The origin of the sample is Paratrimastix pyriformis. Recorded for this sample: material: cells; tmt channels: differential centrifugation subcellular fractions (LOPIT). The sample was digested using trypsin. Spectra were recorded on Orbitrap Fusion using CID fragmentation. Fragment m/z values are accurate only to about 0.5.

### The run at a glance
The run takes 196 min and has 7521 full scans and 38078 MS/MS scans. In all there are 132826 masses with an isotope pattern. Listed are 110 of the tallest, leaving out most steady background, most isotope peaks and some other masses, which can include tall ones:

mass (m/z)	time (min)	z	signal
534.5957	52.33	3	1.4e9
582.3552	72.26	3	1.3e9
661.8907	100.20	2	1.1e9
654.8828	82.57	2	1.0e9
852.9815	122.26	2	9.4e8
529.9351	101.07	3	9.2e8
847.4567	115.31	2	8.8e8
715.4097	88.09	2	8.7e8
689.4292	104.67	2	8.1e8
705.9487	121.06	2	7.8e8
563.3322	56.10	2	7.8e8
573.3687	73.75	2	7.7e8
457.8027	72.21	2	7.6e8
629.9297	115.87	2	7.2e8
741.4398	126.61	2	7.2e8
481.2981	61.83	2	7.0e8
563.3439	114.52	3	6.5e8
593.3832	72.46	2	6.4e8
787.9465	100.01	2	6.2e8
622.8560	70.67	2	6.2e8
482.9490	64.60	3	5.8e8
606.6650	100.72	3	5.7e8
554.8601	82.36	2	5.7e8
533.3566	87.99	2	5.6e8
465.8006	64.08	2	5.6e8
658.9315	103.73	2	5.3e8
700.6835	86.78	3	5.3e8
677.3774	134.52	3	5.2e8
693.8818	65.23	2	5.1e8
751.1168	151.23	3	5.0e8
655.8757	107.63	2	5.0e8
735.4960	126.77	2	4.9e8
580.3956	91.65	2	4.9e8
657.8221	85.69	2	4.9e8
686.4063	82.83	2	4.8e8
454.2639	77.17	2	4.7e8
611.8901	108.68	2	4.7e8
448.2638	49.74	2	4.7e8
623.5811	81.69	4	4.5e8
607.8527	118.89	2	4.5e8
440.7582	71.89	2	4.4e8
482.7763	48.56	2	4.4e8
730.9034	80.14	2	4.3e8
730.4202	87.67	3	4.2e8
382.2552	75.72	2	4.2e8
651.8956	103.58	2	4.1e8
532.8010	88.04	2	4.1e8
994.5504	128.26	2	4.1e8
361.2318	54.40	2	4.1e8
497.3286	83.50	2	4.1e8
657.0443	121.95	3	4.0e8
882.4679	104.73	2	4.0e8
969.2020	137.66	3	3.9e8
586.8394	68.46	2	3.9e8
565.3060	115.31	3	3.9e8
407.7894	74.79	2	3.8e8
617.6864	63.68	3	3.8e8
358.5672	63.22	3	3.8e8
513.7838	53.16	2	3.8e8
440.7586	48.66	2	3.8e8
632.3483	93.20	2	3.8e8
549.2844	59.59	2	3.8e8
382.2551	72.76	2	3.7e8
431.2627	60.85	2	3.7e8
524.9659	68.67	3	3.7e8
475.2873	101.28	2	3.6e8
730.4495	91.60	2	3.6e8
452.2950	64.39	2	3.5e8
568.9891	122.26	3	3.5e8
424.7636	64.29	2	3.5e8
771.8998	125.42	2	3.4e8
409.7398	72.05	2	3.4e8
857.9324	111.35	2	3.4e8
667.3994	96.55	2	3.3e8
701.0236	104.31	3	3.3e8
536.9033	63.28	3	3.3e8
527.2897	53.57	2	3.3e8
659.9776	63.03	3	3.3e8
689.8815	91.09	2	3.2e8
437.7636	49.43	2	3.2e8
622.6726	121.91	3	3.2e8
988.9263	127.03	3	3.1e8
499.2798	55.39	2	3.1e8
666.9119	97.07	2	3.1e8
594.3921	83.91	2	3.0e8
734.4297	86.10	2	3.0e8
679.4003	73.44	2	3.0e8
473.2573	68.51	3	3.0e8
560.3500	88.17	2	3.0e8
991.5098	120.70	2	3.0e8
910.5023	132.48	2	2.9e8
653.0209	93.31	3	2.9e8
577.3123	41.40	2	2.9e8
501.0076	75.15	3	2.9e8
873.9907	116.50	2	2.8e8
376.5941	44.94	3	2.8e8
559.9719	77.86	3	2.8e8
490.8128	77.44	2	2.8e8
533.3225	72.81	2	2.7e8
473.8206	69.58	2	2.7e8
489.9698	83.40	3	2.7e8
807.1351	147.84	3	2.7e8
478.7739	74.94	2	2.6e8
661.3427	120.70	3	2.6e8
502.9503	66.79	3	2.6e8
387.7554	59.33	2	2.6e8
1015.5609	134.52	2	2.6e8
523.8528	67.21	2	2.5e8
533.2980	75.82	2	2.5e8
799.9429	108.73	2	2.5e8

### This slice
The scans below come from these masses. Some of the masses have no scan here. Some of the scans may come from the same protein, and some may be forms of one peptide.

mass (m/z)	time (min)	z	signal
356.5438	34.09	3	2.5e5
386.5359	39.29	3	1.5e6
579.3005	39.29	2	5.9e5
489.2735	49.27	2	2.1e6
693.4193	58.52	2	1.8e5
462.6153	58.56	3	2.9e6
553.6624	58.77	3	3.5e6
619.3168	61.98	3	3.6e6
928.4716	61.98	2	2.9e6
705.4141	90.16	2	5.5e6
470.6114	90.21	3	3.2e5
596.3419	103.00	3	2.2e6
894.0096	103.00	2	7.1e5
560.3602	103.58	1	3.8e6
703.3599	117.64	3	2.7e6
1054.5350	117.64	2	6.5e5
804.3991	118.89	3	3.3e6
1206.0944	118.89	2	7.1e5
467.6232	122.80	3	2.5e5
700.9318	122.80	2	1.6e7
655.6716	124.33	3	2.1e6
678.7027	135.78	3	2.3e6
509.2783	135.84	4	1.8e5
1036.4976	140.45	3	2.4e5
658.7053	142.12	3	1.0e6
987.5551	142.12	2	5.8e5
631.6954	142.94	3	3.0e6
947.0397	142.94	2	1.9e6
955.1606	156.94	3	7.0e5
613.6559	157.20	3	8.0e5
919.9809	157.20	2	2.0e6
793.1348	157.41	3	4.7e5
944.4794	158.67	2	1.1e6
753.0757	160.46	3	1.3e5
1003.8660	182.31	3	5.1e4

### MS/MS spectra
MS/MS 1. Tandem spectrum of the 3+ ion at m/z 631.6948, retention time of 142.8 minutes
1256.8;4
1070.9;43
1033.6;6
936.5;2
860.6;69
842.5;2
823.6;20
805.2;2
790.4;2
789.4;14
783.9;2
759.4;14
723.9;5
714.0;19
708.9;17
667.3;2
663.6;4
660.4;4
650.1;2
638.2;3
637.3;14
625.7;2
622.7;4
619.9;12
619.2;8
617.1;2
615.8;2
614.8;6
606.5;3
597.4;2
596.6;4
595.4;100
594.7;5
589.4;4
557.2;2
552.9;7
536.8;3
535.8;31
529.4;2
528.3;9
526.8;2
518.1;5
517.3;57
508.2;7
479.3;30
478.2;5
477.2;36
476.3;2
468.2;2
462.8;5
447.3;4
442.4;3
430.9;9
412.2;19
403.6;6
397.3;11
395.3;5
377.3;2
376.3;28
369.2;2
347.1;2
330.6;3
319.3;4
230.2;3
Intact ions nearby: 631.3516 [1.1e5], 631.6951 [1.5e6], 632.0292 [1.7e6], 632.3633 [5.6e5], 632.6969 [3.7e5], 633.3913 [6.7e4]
Best candidate: (+229.16)-LVFAEAPLWC(+57.02)TK(+229.16) 0.99
Protein: FAR-17a/AIG1-like protein (PAPYR_8884, A0ABQ8UB86)
Ion assignments: 376.3: y1; 477.2: y2; 637.3: y3; 319.3: y3 2+; 823.6: y4; 412.2: y4 2+; 1033.6: y6; 517.3: y6 2+; 552.9: y7 2+; 442.4: b2; 589.4: b3; 660.4: b4; 789.4: b5; 860.6: b6; 430.9: b6 2+; 479.3: b7 2+; 1070.9: b8; 535.8: b8 2+; 1256.8: b9; 708.9: b10 2+; 759.4: b11 2+; 619.2: y3-H2O; 619.9: b9-H2O 2+; 377.3: y1 iso1; 478.2: y2 iso1; 638.2: y3 iso1; 790.4: b5 iso1

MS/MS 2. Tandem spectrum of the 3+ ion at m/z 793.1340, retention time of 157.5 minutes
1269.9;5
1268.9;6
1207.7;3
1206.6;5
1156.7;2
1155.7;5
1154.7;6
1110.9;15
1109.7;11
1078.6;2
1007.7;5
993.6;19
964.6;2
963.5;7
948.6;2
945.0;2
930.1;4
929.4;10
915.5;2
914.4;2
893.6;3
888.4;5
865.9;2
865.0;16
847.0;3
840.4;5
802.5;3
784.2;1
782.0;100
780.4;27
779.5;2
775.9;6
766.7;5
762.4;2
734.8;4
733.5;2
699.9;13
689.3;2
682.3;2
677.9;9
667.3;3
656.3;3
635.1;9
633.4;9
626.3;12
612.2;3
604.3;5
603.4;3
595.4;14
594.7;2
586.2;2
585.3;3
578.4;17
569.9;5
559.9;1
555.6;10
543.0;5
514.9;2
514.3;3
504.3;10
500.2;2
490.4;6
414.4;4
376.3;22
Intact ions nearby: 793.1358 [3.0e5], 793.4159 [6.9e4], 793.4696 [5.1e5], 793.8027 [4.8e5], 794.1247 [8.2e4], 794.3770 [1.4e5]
Best candidate: (+229.16)-ELIASGNIGALPVFYLNK(+229.16) 0.99
Protein: Uncharacterized protein (PAPYR_3657, A0ABQ8UM59)
Ion assignments: 376.3: y1; 490.4: y2; 603.4: y3; 766.7: y4; 1109.7: y7; 555.6: y7 2+; 585.3: b3; 656.3: b4; 914.4: b7; 543.0: b9 2+; 578.4: b10 2+; 1268.9: b11; 635.1: b11 2+; 626.3: b11-H2O 2+ or b11-NH3 2+; 586.2: b3 iso1; 915.5: b7 iso1; 1269.9: b11 iso1

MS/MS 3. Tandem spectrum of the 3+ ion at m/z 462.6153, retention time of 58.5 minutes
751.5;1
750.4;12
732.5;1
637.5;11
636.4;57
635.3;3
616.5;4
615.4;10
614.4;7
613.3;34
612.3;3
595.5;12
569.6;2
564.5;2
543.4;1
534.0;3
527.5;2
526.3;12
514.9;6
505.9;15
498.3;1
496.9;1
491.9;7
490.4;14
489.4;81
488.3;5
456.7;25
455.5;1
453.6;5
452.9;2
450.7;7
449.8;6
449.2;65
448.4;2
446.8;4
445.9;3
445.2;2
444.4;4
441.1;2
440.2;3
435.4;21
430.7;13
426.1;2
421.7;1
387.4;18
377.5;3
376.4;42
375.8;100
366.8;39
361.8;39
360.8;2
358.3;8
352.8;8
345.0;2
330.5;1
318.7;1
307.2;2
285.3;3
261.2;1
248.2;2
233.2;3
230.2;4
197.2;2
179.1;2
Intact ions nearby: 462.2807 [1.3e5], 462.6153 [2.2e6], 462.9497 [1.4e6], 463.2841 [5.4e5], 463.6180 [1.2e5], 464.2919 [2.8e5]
Best candidate: (+229.16)-QPASHFIK(+229.16) 0.99
Protein: Adaptor protein complex 4 (AP-4) (PAPYR_6180, A0ABQ8UIF9)
Ion assignments: 489.4: y2; 636.4: y3; 387.4: y4 2+; 430.7: y5 2+; 514.9: y7 2+; 526.3: b3; 613.3: b4; 750.4: b5; 375.8: b5 2+; 449.2: b6 2+; 366.8: b5-H2O 2+; 505.9: b7 2+ or y7-H2O 2+; 456.7: prec-H2O 3+; 490.4: y2 iso1; 527.5: b3 iso1; 614.4: b4 iso1; 637.5: y3 iso1; 751.5: b5 iso1

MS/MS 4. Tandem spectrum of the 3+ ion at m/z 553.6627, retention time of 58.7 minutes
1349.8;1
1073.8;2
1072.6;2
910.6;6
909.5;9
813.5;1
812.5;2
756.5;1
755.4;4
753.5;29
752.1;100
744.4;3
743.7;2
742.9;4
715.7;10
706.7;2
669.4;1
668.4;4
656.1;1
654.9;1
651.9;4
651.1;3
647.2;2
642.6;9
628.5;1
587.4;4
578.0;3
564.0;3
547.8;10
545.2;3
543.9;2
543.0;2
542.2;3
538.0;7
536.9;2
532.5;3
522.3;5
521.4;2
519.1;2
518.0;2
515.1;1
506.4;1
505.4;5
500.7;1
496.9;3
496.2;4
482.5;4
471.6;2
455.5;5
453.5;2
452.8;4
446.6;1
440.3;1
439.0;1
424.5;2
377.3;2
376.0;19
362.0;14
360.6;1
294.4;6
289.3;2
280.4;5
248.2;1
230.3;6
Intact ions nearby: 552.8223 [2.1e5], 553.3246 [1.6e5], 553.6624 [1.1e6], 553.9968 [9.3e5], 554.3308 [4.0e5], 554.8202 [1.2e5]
Best candidate: (+229.16)-K(+229.16)YPGSYEK(+229.16) 0.99
Protein: Adaptor protein complex 4 (AP-4) (PAPYR_6180, A0ABQ8UIF9)
Ion assignments: 505.4: y2; 668.4: y3; 755.4: y4; 812.5: y5; 909.5: y6; 455.5: y6 2+; 587.4: b1; 294.4: b1 2+; 376.0: b2 2+; 452.8: b4 2+; 496.2: b5 2+; 578.0: b6 2+; 642.6: b7 2+; 547.8: prec-H2O 3+; 506.4: y2 iso1; 669.4: y3 iso1; 756.5: y4 iso1; 813.5: y5 iso1; 910.6: y6 iso1

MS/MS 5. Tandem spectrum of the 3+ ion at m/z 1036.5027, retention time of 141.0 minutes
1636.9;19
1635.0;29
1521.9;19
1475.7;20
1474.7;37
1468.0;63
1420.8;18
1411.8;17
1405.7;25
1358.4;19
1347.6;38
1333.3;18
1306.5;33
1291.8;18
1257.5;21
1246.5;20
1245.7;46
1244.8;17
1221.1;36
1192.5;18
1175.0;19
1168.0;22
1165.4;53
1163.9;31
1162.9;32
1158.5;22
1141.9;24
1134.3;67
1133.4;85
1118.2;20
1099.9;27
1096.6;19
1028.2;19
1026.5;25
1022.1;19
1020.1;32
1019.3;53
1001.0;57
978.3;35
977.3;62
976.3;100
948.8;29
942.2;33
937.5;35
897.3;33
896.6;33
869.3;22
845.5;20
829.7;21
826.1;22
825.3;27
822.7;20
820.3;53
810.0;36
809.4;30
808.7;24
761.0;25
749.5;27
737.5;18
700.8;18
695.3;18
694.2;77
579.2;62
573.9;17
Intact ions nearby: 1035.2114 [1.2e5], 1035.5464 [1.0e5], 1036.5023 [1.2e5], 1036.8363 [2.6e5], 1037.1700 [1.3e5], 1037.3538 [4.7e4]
Best candidate: (+229.16)-IQDYAGVSVEETITQSC(+57.02)TAMDYQLR 0.99
Protein: Uncharacterized protein (PAPYR_3657, A0ABQ8UM59)
Ion assignments: 579.2: y4; 694.2: y5; 825.3: y6; 896.6: y7; 737.5: y12 2+; 820.3: b5; 1291.8: b10; 1141.9: b19 2+; 976.3: b16 2+ or b7; 695.3: y5 iso1

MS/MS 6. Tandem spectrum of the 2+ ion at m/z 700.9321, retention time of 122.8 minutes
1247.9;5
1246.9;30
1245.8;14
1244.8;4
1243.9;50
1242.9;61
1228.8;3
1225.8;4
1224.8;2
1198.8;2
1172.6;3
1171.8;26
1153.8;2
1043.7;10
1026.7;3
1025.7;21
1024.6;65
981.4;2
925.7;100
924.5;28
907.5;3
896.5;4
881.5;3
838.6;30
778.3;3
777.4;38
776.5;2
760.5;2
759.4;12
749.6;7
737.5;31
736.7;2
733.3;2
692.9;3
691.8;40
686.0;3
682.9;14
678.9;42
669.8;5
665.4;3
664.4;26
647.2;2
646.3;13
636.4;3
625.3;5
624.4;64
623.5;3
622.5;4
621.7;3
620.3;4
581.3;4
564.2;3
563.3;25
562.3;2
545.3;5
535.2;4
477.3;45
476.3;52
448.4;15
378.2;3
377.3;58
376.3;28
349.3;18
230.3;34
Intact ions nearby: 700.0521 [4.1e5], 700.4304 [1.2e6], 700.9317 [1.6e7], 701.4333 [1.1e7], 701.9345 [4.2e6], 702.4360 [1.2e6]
Best candidate: (+229.16)-FVSTLFTK(+229.16) 0.99
Protein: Acyl-CoA-dependent ceramide synthase (PAPYR_3212, A0ABQ8UQK9)
Ion assignments: 376.3: y1; 624.4: y3; 737.5: y4; 838.6: y5; 925.7: y6; 1024.6: y7; 377.3: b1; 476.3: b2; 563.3: b3; 664.4: b4; 777.4: b5; 924.5: b6; 545.3: b3-H2O; 646.3: b4-H2O; 759.4: b5-H2O; 349.3: a1; 448.4: a2; 535.2: a3; 636.4: a4; 749.6: a5; 896.5: a6; 691.8: prec-H2O 2+; 378.2: b1 iso1; 564.2: b3 iso1; 625.3: y3 iso1; 647.2: b4-H2O iso1; 665.4: b4 iso1; 778.3: b5 iso1; 1025.7: y7 iso1

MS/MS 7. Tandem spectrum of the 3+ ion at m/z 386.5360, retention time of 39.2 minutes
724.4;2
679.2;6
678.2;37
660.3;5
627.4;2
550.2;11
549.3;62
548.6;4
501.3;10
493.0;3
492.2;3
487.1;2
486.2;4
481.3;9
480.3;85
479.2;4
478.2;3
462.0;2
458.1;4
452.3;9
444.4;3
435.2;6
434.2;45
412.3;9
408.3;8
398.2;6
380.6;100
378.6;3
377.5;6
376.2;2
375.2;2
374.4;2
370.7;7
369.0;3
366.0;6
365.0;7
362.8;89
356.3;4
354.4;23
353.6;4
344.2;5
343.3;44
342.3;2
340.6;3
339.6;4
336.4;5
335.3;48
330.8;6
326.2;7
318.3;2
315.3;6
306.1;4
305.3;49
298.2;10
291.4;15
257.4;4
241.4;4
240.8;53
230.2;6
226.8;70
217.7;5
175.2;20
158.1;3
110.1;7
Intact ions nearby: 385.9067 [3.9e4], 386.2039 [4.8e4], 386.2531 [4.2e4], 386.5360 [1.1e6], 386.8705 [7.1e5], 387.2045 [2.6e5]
Best candidate: (+229.16)-LHEDVC(+57.02)R 0.99
Protein: Adaptor protein complex 4 (AP-4) (PAPYR_6180, A0ABQ8UIF9)
Ion assignments: 175.2: y1; 335.3: y2; 434.2: y3; 549.3: y4; 678.2: y5; 339.6: y5 2+; 408.3: y6 2+; 343.3: b1; 480.3: b2; 240.8: b2 2+; 305.3: b3 2+; 724.4: b4; 362.8: b4 2+; 412.3: b5 2+; 158.1: y1-NH3; 315.3: a1; 452.3: a2; 380.6: prec-H2O 3+; 110.1: immonium H; 435.2: y3 iso1; 481.3: b2 iso1; 550.2: y4 iso1; 679.2: y5 iso1

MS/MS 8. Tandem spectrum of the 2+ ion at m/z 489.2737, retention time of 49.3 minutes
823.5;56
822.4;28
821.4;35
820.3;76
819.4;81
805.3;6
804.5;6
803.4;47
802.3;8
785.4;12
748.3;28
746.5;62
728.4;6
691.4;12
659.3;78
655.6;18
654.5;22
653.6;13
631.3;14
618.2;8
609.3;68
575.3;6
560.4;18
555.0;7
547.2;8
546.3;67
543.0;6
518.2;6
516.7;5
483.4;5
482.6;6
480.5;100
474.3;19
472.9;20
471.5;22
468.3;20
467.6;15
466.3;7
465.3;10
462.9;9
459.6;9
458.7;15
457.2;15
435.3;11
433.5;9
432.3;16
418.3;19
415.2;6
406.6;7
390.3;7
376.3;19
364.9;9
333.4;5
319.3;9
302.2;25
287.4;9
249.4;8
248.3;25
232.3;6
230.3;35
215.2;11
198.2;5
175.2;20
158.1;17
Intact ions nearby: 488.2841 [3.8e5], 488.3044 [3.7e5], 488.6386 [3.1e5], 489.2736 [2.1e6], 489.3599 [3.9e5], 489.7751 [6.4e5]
Best candidate: (+229.16)-GMQLSGR 0.99
Protein: Uncharacterized protein (PAPYR_3657, A0ABQ8UM59)
Ion assignments: 175.2: y1; 232.3: y2; 319.3: y3; 432.3: y4; 560.4: y5; 691.4: y6; 287.4: b1; 418.3: b2; 546.3: b3; 659.3: b4; 746.5: b5; 803.4: b6; 158.1: y1-NH3; 215.2: y2-NH3; 302.2: y3-NH3; 415.2: y4-NH3; 728.4: b5-H2O; 785.4: b6-H2O; 390.3: a2; 518.2: a3; 480.5: prec-H2O 2+; 547.2: b3 iso1; 804.5: b6 iso1

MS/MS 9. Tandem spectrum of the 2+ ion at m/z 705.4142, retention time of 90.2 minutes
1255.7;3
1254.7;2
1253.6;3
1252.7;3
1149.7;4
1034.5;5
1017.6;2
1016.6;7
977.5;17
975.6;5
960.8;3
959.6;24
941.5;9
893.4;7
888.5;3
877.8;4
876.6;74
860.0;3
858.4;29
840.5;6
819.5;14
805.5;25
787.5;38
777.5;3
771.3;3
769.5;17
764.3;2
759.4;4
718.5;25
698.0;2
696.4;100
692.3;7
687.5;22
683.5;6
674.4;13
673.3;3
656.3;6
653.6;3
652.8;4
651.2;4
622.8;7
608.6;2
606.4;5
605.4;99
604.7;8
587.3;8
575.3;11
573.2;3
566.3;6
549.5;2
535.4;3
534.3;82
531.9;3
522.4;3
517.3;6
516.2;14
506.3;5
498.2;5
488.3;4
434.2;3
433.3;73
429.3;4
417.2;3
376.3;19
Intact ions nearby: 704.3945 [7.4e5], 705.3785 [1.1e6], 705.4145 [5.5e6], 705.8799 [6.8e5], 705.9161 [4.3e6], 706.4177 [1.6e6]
Best candidate: IFSSVGTLATGK(+229.16) 0.99
Protein: Uncharacterized protein (PAPYR_5406, A0ABQ8UI14)
Ion assignments: 376.3: y1; 433.3: y2; 605.4: y4; 718.5: y5; 819.5: y6; 876.6: y7; 975.6: y8; 488.3: y8 2+; 531.9: y9 2+; 1149.7: y10; 575.3: y10 2+; 692.3: b7; 805.5: b8; 977.5: b10; 1034.5: b11; 587.3: y4-H2O; 417.2: b4-H2O; 516.2: b5-H2O; 674.4: b7-H2O; 787.5: b8-H2O; 858.4: b9-H2O; 959.6: b10-H2O; 1016.6: b11-H2O; 506.3: a5; 777.5: a8; 534.3: y3 or b5; 696.4: prec-H2O 2+; 434.2: y2 iso1; 606.4: y4 iso1; 1017.6: b11-H2O iso1

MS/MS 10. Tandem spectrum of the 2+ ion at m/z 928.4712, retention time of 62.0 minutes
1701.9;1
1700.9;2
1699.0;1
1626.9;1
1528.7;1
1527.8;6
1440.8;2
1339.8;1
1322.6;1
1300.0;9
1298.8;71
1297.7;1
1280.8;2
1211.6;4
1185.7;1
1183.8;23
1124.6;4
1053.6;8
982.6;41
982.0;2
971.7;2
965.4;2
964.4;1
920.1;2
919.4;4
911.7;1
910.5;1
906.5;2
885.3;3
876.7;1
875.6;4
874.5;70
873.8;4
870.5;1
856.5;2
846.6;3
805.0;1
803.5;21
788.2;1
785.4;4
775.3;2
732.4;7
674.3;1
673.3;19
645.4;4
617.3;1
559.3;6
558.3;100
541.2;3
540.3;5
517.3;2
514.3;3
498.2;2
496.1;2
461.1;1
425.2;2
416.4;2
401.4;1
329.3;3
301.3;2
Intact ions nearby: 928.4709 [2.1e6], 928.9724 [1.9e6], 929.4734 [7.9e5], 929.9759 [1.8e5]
Best candidate: (+229.16)-VSTQSAAPPDDPTAGGR 0.99
Protein: Adaptor protein complex 4 (AP-4) (PAPYR_6180, A0ABQ8UIF9)
Ion assignments: 558.3: y6; 673.3: y7; 885.3: y9; 982.6: y10; 1053.6: y11; 1124.6: y12; 1211.6: y13; 1527.8: y16; 329.3: b1; 416.4: b2; 517.3: b3; 645.4: b4; 732.4: b5; 803.5: b6; 874.5: b7; 971.7: b8; 1183.8: b10; 1298.8: b11; 540.3: y6-H2O; 785.4: b6-H2O; 301.3: a1; 846.6: a7; 919.4: prec-H2O 2+; 559.3: y6 iso1; 674.3: y7 iso1; 875.6: b7 iso1; 1300.0: b11 iso1; 1528.7: y16 iso1

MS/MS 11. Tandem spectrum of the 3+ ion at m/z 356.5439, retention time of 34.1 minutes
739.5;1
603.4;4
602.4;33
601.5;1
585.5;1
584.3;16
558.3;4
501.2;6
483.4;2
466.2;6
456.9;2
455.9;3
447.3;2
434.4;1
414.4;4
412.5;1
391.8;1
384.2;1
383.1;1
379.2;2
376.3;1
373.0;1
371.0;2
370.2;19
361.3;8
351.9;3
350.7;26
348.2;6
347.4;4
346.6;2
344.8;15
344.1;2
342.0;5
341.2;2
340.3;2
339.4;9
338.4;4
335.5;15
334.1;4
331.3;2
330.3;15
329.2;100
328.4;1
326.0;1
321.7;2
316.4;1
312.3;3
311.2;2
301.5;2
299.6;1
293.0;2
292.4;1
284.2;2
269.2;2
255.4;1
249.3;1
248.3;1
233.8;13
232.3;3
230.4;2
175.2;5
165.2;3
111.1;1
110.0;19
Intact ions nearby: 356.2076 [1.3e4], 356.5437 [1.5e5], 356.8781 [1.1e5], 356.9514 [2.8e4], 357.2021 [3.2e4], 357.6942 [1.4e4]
Best candidate: (+229.16)-ALSTHPGR 0.99
Protein: CRE-EXC-7 protein (PAPYR_4709, A0ABQ8UJL3)
Ion assignments: 175.2: y1; 232.3: y2; 329.2: y3; 165.2: y3 2+; 466.2: y4; 233.8: y4 2+; 284.2: y5 2+; 414.4: b2; 501.2: b3; 602.4: b4; 370.2: b5 2+; 483.4: b3-H2O; 584.3: b4-H2O; 361.3: b5-H2O 2+; 350.7: prec-H2O 3+; 110.0: immonium H; 585.5: b4-H2O iso1; 603.4: b4 iso1

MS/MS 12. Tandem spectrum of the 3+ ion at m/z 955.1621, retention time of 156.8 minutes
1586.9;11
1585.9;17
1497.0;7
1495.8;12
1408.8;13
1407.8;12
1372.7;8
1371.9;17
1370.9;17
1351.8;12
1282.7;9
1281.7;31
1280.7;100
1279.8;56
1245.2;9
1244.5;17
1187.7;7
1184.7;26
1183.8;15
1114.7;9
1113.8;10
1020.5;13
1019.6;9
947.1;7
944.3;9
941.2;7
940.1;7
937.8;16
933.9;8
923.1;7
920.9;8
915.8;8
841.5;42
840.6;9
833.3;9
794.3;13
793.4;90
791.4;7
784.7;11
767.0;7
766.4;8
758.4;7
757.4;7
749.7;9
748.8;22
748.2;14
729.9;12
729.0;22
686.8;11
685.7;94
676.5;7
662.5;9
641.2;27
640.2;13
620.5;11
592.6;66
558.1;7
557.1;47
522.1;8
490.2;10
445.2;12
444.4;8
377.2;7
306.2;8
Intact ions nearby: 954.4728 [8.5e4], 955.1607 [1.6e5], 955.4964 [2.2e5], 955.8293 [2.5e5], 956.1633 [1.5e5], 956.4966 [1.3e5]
Best candidate: (+229.16)-LTPPQFQAAWSGAPYGETLELAMR 0.99
Protein: Adaptor protein complex 4 (AP-4) (PAPYR_6180, A0ABQ8UIF9)
Ion assignments: 306.2: y2; 377.2: y3; 490.2: y4; 833.3: y7; 1019.6: y9; 1407.8: y13; 748.2: y14 2+; 1113.8: y20 2+; 444.4: b2; 766.4: b5; 557.1: b8 2+; 1183.8: b9; 592.6: b9 2+; 685.7: b10 2+; 729.0: b11 2+; 757.4: b12 2+; 793.4: b13 2+; 923.1: b15 2+; 1187.7: b20 2+; 1244.5: b21 2+; 620.5: b4-H2O; 1351.8: b10-H2O; 1495.8: b12-H2O; 1279.8: y11 or b22 2+; 1497.0: b12-H2O iso1

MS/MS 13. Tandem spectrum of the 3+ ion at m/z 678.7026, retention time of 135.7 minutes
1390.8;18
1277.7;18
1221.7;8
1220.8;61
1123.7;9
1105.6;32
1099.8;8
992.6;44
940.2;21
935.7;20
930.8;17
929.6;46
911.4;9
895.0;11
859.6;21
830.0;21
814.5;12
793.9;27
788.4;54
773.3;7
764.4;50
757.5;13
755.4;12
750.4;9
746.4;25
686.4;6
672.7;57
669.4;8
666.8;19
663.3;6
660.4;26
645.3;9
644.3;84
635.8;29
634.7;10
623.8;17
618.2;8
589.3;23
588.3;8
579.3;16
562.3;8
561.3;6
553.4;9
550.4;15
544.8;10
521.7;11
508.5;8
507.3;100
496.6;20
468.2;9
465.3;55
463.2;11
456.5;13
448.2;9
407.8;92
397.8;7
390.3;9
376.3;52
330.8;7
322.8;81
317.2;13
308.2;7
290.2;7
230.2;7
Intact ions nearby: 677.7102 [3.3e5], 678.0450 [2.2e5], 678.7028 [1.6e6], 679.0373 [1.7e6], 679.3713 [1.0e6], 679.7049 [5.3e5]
Best candidate: (+229.16)-DMLAQFGLNGIHMK(+229.16) with an M+1 precursor 0.90
Protein: Citrate lyase alpha chain (PAPYR_9652, A0ABQ8U7X2)
Ion assignments: 376.3: y1; 507.3: y2; 644.3: y3; 322.8: y3 2+; 757.5: y4; 814.5: y5; 407.8: y5 2+; 465.3: y6 2+; 521.7: y7 2+; 623.8: y9 2+; 589.3: b3; 660.4: b4; 330.8: b4 2+; 788.4: b5; 935.7: b6; 992.6: b7; 496.6: b7 2+; 1105.6: b8; 553.4: b8 2+; 911.4: y6-NH3; 686.4: b11-H2O 2+; 317.2: a1; 448.2: a2; 561.3: a3; 672.7: prec-H2O 3+; 508.5: y2 iso1; 645.3: y3 iso1

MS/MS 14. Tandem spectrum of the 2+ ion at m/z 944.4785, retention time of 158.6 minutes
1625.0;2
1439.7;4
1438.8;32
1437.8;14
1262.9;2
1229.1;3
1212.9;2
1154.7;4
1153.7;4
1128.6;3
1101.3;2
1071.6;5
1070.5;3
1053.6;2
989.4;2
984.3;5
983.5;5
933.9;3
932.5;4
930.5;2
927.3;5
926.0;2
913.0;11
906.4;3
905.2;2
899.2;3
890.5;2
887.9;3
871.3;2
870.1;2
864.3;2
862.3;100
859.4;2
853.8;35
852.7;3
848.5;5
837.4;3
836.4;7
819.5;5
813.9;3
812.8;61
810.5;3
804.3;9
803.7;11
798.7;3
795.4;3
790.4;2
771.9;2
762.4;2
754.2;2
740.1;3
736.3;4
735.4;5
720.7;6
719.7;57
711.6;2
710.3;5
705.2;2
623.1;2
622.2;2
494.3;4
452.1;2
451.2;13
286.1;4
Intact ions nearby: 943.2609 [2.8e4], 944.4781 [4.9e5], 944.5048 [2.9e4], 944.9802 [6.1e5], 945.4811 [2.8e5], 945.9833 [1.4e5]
Best candidate: (+229.16)-TYQLTM(+15.99)SGPNVWVF 0.80
Protein: Uncharacterized protein (PAPYR_5406, A0ABQ8UI14), if the peptide is right
Ion assignments: 451.2: y3; 494.3: b2; 735.4: b4; 836.4: b5; 983.5: b6; 1070.5: b7; 1437.8: b11; 819.5: b5-NH3; 1053.6: b7-NH3; 452.1: y3 iso1; 837.4: b5 iso1

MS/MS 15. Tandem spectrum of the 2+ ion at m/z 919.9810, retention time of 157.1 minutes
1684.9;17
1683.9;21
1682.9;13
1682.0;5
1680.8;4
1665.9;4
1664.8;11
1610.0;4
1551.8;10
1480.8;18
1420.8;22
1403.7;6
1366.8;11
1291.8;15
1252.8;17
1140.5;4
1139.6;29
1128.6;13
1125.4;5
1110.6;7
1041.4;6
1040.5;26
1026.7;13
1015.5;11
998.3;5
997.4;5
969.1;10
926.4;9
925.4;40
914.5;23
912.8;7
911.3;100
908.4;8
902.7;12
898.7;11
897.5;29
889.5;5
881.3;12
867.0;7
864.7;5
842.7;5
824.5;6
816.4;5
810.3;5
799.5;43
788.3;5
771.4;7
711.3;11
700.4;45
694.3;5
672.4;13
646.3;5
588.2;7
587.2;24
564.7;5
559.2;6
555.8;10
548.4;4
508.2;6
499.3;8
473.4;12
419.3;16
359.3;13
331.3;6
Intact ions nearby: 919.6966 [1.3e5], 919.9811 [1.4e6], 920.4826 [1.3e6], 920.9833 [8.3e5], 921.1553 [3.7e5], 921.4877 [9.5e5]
Best candidate: (+229.16)-ENNLVDTLYEMIR 0.99
Protein: Adaptor protein complex 4 (AP-4) (PAPYR_6180, A0ABQ8UIF9)
Ion assignments: 419.3: y3; 548.4: y4; 711.3: y5; 824.5: y6; 925.4: y7; 1040.5: y8; 1139.6: y9; 1252.8: y10; 1366.8: y11; 1480.8: y12; 359.3: b1; 473.4: b2; 587.2: b3; 700.4: b4; 799.5: b5; 914.5: b6; 1015.5: b7; 1128.6: b8; 1291.8: b9; 1420.8: b10; 1551.8: b11; 1664.8: b12; 694.3: y5-NH3; 897.5: b6-NH3; 997.4: b7-H2O; 1110.6: b8-H2O; 1403.7: b10-NH3; 331.3: a1; 559.2: a3; 672.4: a4; 771.4: a5; 911.3: prec-H2O 2+; 588.2: b3 iso1; 898.7: b6-NH3 iso1; 926.4: y7 iso1; 1041.4: y8 iso1; 1140.5: y9 iso1; 1665.9: b12 iso1

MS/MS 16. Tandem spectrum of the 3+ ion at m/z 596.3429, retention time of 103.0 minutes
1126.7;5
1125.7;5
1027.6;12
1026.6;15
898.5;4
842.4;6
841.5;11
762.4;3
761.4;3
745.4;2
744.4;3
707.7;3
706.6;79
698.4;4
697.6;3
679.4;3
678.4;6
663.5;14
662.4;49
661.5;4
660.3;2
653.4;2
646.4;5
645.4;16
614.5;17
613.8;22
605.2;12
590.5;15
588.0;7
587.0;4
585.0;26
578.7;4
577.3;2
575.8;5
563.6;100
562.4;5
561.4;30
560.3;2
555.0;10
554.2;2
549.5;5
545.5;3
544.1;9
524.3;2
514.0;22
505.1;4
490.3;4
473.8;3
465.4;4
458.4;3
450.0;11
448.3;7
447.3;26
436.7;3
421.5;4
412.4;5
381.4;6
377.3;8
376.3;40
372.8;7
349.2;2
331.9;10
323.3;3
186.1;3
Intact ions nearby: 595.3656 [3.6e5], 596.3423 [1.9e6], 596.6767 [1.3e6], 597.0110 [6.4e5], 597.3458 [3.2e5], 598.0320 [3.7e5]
Best candidate: (+229.16)-LFSTYGQVTNAK(+229.16) 0.99
Protein: CRE-EXC-7 protein (PAPYR_4709, A0ABQ8UJL3)
Ion assignments: 376.3: y1; 447.3: y2; 561.4: y3; 662.4: y4; 331.9: y4 2+; 381.4: y5 2+; 473.8: y7 2+; 490.3: b2; 577.3: b3; 678.4: b4; 841.5: b5; 898.5: b6; 450.0: b6 2+; 1026.6: b7; 514.0: b7 2+; 1125.7: b8; 563.6: b8 2+; 613.8: b9 2+; 706.6: b11 2+; 645.4: y4-NH3; 590.5: prec-H2O 3+; 377.3: y1 iso1; 448.3: y2 iso1; 562.4: y3 iso1; 646.4: y4-NH3 iso1; 663.5: y4 iso1; 679.4: b4 iso1; 842.4: b5 iso1; 1027.6: b7 iso1; 1126.7: b8 iso1

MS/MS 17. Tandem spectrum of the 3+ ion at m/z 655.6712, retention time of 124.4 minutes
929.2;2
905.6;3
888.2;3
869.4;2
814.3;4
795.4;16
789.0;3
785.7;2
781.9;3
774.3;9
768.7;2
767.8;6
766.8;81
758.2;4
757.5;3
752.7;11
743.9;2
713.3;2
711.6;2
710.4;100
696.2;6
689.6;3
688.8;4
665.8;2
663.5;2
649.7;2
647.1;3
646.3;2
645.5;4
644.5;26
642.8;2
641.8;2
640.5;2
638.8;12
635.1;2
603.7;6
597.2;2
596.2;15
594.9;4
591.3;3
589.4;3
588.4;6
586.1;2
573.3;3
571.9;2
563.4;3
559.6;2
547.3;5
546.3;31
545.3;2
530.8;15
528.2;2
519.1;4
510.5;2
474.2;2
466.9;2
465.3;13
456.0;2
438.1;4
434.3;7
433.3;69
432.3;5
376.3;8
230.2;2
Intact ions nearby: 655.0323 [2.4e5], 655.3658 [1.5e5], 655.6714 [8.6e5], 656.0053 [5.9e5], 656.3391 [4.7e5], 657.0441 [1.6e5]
Best candidate: (+229.16)-AHGFGDDMMDLLGK(+229.16) 0.99
Protein: Uncharacterized protein (PAPYR_3215, A0ABQ8UQ57)
Ion assignments: 376.3: y1; 433.3: y2; 546.3: y3; 774.3: y5; 905.6: y6; 438.1: b2; 814.3: b6; 465.3: b7 2+; 530.8: b8 2+; 596.2: b9 2+; 710.4: b11 2+; 766.8: b12 2+; 795.4: b13 2+; 644.5: b10-H2O 2+; 434.3: y2 iso1; 547.3: y3 iso1

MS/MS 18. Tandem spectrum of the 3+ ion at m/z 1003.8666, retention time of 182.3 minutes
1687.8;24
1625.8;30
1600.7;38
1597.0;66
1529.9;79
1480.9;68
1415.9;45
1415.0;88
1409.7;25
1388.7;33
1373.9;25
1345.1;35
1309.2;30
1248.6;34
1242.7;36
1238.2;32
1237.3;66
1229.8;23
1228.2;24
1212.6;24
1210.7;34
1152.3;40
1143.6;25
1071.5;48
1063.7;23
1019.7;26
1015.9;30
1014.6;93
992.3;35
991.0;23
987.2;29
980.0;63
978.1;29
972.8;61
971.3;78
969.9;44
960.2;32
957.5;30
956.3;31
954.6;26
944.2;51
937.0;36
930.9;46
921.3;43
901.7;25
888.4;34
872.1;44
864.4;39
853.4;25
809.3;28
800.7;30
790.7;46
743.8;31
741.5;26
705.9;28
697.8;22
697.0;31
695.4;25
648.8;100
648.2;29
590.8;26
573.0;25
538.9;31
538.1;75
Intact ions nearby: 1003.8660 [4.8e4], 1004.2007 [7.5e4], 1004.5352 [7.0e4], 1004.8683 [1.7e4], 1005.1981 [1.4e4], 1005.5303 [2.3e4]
Best candidate: (+229.16)-TLEGLTGLGPGALADPFTLTM(+15.99)VADTFR 0.90
Protein: Histidine-type phosphatase (PAPYR_5103, A0ABQ8UKU4)
Ion assignments: 538.1: y4; 956.3: y8; 1529.9: y13; 1600.7: y14; 969.9: y18 2+; 901.7: b7; 1014.6: b8; 1071.5: b9; 705.9: b13 2+; 1480.9: b14; 971.3: b18 2+; 1345.1: b25 2+; 538.9: y4 iso1

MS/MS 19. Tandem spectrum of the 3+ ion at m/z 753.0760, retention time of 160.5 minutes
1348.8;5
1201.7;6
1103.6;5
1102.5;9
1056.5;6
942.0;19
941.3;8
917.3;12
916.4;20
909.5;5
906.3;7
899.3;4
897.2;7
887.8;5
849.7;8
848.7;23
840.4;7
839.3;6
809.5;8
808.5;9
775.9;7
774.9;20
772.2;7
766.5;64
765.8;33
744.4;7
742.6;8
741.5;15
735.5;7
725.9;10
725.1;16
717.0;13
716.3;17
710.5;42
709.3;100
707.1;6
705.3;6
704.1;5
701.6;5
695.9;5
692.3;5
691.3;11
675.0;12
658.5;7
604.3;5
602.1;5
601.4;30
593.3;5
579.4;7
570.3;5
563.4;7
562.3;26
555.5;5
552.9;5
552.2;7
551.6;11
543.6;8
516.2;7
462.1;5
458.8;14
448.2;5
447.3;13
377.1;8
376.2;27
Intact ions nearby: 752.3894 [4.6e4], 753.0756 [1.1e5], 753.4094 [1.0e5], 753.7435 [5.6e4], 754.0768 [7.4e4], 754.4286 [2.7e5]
Best candidate: (+229.16)-TMSGPNVWVFTVFDAK(+229.16) 0.99
Protein: Uncharacterized protein (PAPYR_5406, A0ABQ8UI14)
Ion assignments: 376.2: y1; 447.3: y2; 562.3: y3; 709.3: y4; 808.5: y5; 909.5: y6; 1056.5: y7; 462.1: b2; 916.4: b7; 458.8: b7 2+; 1102.5: b8; 551.6: b8 2+; 1201.7: b9; 601.4: b9 2+; 1348.8: b10; 675.0: b10 2+; 774.9: b12 2+; 848.7: b13 2+; 691.3: y4-H2O; 716.3: b11-H2O 2+; 765.8: b12-H2O 2+; 839.3: b13-H2O 2+; 377.1: y1 iso1; 448.2: y2 iso1; 563.4: y3 iso1; 692.3: y4-H2O iso1; 710.5: y4 iso1; 917.3: b7 iso1; 1103.6: b8 iso1

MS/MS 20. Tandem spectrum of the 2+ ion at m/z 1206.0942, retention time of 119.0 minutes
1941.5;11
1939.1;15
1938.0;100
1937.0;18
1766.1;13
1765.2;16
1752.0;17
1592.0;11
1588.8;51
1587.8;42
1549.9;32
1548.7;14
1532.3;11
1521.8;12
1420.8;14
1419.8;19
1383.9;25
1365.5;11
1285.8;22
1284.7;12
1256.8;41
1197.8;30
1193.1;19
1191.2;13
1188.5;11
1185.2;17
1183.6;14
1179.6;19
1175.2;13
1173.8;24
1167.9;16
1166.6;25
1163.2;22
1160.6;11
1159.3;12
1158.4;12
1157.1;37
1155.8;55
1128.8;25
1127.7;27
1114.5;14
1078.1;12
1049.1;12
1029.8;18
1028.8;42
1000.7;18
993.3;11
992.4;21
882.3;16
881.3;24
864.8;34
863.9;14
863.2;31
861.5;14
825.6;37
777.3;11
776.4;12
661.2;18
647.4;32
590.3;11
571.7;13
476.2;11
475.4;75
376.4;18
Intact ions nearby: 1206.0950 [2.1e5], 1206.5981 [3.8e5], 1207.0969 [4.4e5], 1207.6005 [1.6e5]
Best candidate: (+229.16)-ASLC(+57.02)YGFVEYESEGDVK(+229.16) 0.99
Protein: CRE-EXC-7 protein (PAPYR_4709, A0ABQ8UJL3)
Ion assignments: 376.4: y1; 475.4: y2; 590.3: y3; 647.4: y4; 776.4: y5; 992.4: y7; 1155.8: y8; 1284.7: y9; 1383.9: y10; 1587.8: y12; 661.2: b4; 881.3: b6; 1028.8: b7; 1127.7: b8; 1256.8: b9; 1419.8: b10; 1548.7: b11; 1937.0: b15; 863.2: y6 or b6-H2O; 476.2: y2 iso1; 882.3: b6 iso1; 993.3: y7 iso1; 1029.8: b7 iso1; 1420.8: b10 iso1; 1588.8: y12 iso1

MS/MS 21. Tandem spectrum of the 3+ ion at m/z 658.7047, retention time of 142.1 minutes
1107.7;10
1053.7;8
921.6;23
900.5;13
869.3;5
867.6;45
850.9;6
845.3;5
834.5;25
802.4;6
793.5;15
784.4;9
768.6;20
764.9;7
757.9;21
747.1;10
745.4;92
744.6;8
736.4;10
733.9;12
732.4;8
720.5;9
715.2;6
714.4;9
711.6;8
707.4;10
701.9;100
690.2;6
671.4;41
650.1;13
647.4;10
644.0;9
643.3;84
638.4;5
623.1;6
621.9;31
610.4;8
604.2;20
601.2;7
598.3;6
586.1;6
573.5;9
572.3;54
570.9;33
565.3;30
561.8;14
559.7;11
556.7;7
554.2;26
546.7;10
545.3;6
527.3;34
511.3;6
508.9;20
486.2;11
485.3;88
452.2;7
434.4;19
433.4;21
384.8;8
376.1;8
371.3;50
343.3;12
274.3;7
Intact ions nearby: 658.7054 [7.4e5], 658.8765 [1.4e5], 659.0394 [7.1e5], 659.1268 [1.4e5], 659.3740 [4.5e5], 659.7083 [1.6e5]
Best candidate: (+229.16)-LPASLGVWSYVSNPVR 0.99
Protein: Uncharacterized protein (PAPYR_3657, A0ABQ8UM59)
Ion assignments: 274.3: y2; 371.3: y3; 485.3: y4; 572.3: y5; 671.4: y6; 834.5: y7; 921.6: y8; 1107.7: y9; 554.2: y9 2+; 604.2: y10 2+; 732.4: y13 2+; 343.3: b1; 511.3: b3; 598.3: b4; 711.6: b5; 768.6: b6; 384.8: b6 2+; 867.6: b7; 1053.7: b8; 527.3: b8 2+; 570.9: b9 2+; 701.9: b11 2+; 745.4: b12 2+; 802.4: b13 2+; 850.9: b14 2+; 900.5: b15 2+; 452.2: y8-H2O 2+; 545.3: y9-H2O 2+; 736.4: b12-H2O 2+; 793.5: b13-H2O 2+; 486.2: y4 iso1

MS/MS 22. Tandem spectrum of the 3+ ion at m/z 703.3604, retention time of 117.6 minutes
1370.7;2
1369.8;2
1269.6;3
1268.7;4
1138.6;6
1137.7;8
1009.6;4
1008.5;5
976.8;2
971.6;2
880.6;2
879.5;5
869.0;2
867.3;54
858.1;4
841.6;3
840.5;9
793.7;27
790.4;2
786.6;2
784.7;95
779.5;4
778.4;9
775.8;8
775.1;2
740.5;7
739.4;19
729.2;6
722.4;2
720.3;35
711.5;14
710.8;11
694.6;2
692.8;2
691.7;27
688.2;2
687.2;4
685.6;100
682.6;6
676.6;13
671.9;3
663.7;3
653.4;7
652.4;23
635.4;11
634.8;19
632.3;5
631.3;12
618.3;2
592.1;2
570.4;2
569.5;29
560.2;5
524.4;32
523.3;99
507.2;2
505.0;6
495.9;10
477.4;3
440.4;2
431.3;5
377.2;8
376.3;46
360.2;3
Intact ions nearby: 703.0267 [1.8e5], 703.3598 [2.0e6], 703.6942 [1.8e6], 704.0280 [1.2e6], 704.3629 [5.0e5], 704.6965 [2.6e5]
Best candidate: (+229.16)-SASGVFTEEMTSEFK(+229.16) 0.99
Protein: Adaptor protein complex 4 (AP-4) (PAPYR_6180, A0ABQ8UIF9)
Ion assignments: 376.3: y1; 523.3: y2; 652.4: y3; 739.4: y4; 840.5: y5; 631.3: b5; 778.4: b6; 879.5: b7; 440.4: b7 2+; 1008.5: b8; 1137.7: b9; 569.5: b9 2+; 1268.7: b10; 634.8: b10 2+; 685.6: b11 2+; 793.7: b13 2+; 867.3: b14 2+; 722.4: y4-NH3; 431.3: b7-H2O 2+; 495.9: b8-H2O 2+; 676.6: b11-H2O 2+; 784.7: b13-H2O 2+; 858.1: b14-H2O 2+; 360.2: a2; 377.2: y1 iso1; 524.4: y2 iso1; 632.3: b5 iso1; 653.4: y3 iso1; 740.5: y4 iso1; 779.5: b6 iso1; 841.6: y5 iso1; 880.6: b7 iso1; 1009.6: b8 iso1; 1138.6: b9 iso1; 1269.6: b10 iso1

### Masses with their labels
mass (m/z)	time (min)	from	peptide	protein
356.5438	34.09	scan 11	(+229.16)-ALSTHPGR	CRE-EXC-7 protein (A0ABQ8UJL3)
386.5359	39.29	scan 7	(+229.16)-LHEDVC(+57.02)R	Adaptor protein complex 4 (AP-4) (A0ABQ8UIF9)
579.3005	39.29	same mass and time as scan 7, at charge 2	(+229.16)-LHEDVC(+57.02)R	Adaptor protein complex 4 (AP-4) (A0ABQ8UIF9)
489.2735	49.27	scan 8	(+229.16)-GMQLSGR	Uncharacterized protein (A0ABQ8UM59)
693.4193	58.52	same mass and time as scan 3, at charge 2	(+229.16)-QPASHFIK(+229.16)	Adaptor protein complex 4 (AP-4) (A0ABQ8UIF9)
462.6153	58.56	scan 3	(+229.16)-QPASHFIK(+229.16)	Adaptor protein complex 4 (AP-4) (A0ABQ8UIF9)
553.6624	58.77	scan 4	(+229.16)-K(+229.16)YPGSYEK(+229.16)	Adaptor protein complex 4 (AP-4) (A0ABQ8UIF9)
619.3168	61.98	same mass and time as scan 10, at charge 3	(+229.16)-VSTQSAAPPDDPTAGGR	Adaptor protein complex 4 (AP-4) (A0ABQ8UIF9)
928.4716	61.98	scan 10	(+229.16)-VSTQSAAPPDDPTAGGR	Adaptor protein complex 4 (AP-4) (A0ABQ8UIF9)
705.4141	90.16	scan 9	IFSSVGTLATGK(+229.16)	Uncharacterized protein (A0ABQ8UI14)
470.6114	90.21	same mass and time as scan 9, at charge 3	IFSSVGTLATGK(+229.16)	Uncharacterized protein (A0ABQ8UI14)
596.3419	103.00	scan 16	(+229.16)-LFSTYGQVTNAK(+229.16)	CRE-EXC-7 protein (A0ABQ8UJL3)
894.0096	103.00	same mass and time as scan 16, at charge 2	(+229.16)-LFSTYGQVTNAK(+229.16)	CRE-EXC-7 protein (A0ABQ8UJL3)
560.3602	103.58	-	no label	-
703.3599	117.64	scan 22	(+229.16)-SASGVFTEEMTSEFK(+229.16)	Adaptor protein complex 4 (AP-4) (A0ABQ8UIF9)
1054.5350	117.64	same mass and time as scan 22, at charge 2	(+229.16)-SASGVFTEEMTSEFK(+229.16)	Adaptor protein complex 4 (AP-4) (A0ABQ8UIF9)
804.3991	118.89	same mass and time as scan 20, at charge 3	(+229.16)-ASLC(+57.02)YGFVEYESEGDVK(+229.16)	CRE-EXC-7 protein (A0ABQ8UJL3)
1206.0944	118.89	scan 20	(+229.16)-ASLC(+57.02)YGFVEYESEGDVK(+229.16)	CRE-EXC-7 protein (A0ABQ8UJL3)
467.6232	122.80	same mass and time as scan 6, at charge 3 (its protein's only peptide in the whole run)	(+229.16)-FVSTLFTK(+229.16)	Acyl-CoA-dependent ceramide synthase (A0ABQ8UQK9) (rests on one peptide)
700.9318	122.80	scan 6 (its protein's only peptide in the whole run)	(+229.16)-FVSTLFTK(+229.16)	Acyl-CoA-dependent ceramide synthase (A0ABQ8UQK9) (rests on one peptide)
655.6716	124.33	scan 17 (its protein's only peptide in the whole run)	(+229.16)-AHGFGDDMMDLLGK(+229.16)	Uncharacterized protein (A0ABQ8UQ57) (rests on one peptide)
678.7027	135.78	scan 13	(+229.16)-DMLAQFGLNGIHMK(+229.16) with an M+1 precursor	Citrate lyase alpha chain (A0ABQ8U7X2)
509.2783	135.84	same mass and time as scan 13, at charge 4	(+229.16)-DMLAQFGLNGIHMK(+229.16) with an M+1 precursor	Citrate lyase alpha chain (A0ABQ8U7X2)
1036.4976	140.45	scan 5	(+229.16)-IQDYAGVSVEETITQSC(+57.02)TAMDYQLR	Uncharacterized protein (A0ABQ8UM59)
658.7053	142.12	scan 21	(+229.16)-LPASLGVWSYVSNPVR	Uncharacterized protein (A0ABQ8UM59)
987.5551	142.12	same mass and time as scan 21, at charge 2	(+229.16)-LPASLGVWSYVSNPVR	Uncharacterized protein (A0ABQ8UM59)
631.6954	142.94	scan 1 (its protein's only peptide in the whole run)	(+229.16)-LVFAEAPLWC(+57.02)TK(+229.16)	FAR-17a/AIG1-like protein (A0ABQ8UB86) (rests on one peptide)
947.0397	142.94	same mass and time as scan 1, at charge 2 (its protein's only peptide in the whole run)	(+229.16)-LVFAEAPLWC(+57.02)TK(+229.16)	FAR-17a/AIG1-like protein (A0ABQ8UB86) (rests on one peptide)
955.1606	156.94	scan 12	(+229.16)-LTPPQFQAAWSGAPYGETLELAMR	Adaptor protein complex 4 (AP-4) (A0ABQ8UIF9)
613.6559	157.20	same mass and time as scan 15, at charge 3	(+229.16)-ENNLVDTLYEMIR	Adaptor protein complex 4 (AP-4) (A0ABQ8UIF9)
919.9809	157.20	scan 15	(+229.16)-ENNLVDTLYEMIR	Adaptor protein complex 4 (AP-4) (A0ABQ8UIF9)
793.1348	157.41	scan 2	(+229.16)-ELIASGNIGALPVFYLNK(+229.16)	Uncharacterized protein (A0ABQ8UM59)
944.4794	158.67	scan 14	(+229.16)-TYQLTM(+15.99)SGPNVWVF (uncertain)	Uncharacterized protein (A0ABQ8UI14), if the peptide is right
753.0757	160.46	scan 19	(+229.16)-TMSGPNVWVFTVFDAK(+229.16)	Uncharacterized protein (A0ABQ8UI14)
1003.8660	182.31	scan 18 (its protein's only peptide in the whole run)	(+229.16)-TLEGLTGLGPGALADPFTLTM(+15.99)VADTFR	Histidine-type phosphatase (A0ABQ8UKU4) (rests on one peptide)

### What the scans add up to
- Scans 2, 5, 8 and 21: 4 peptides of Uncharacterized protein (PAPYR_3657, A0ABQ8UM59). These scans cover residues 5-29, 117-134, 874-889 and 944-950 of its 1051 residues.
- Scans 3, 4, 7, 10, 12, 15 and 22: 7 peptides of Adaptor protein complex 4 (AP-4) (PAPYR_6180, A0ABQ8UIF9). These scans cover residues 168-180, 280-286, 423-430, 476-492, 577-591, 607-614 and 679-702 of its 799 residues.
- Scans 9 and 19: 2 peptides of Uncharacterized protein (PAPYR_5406, A0ABQ8UI14). These scans cover residues 275-286 and 291-306 of its 403 residues. Scan 14 may belong here too.
- Scans 11, 16 and 20: 3 peptides of CRE-EXC-7 protein (PAPYR_4709, A0ABQ8UJL3). These scans cover residues 67-83, 395-406 and 441-448 of its 461 residues.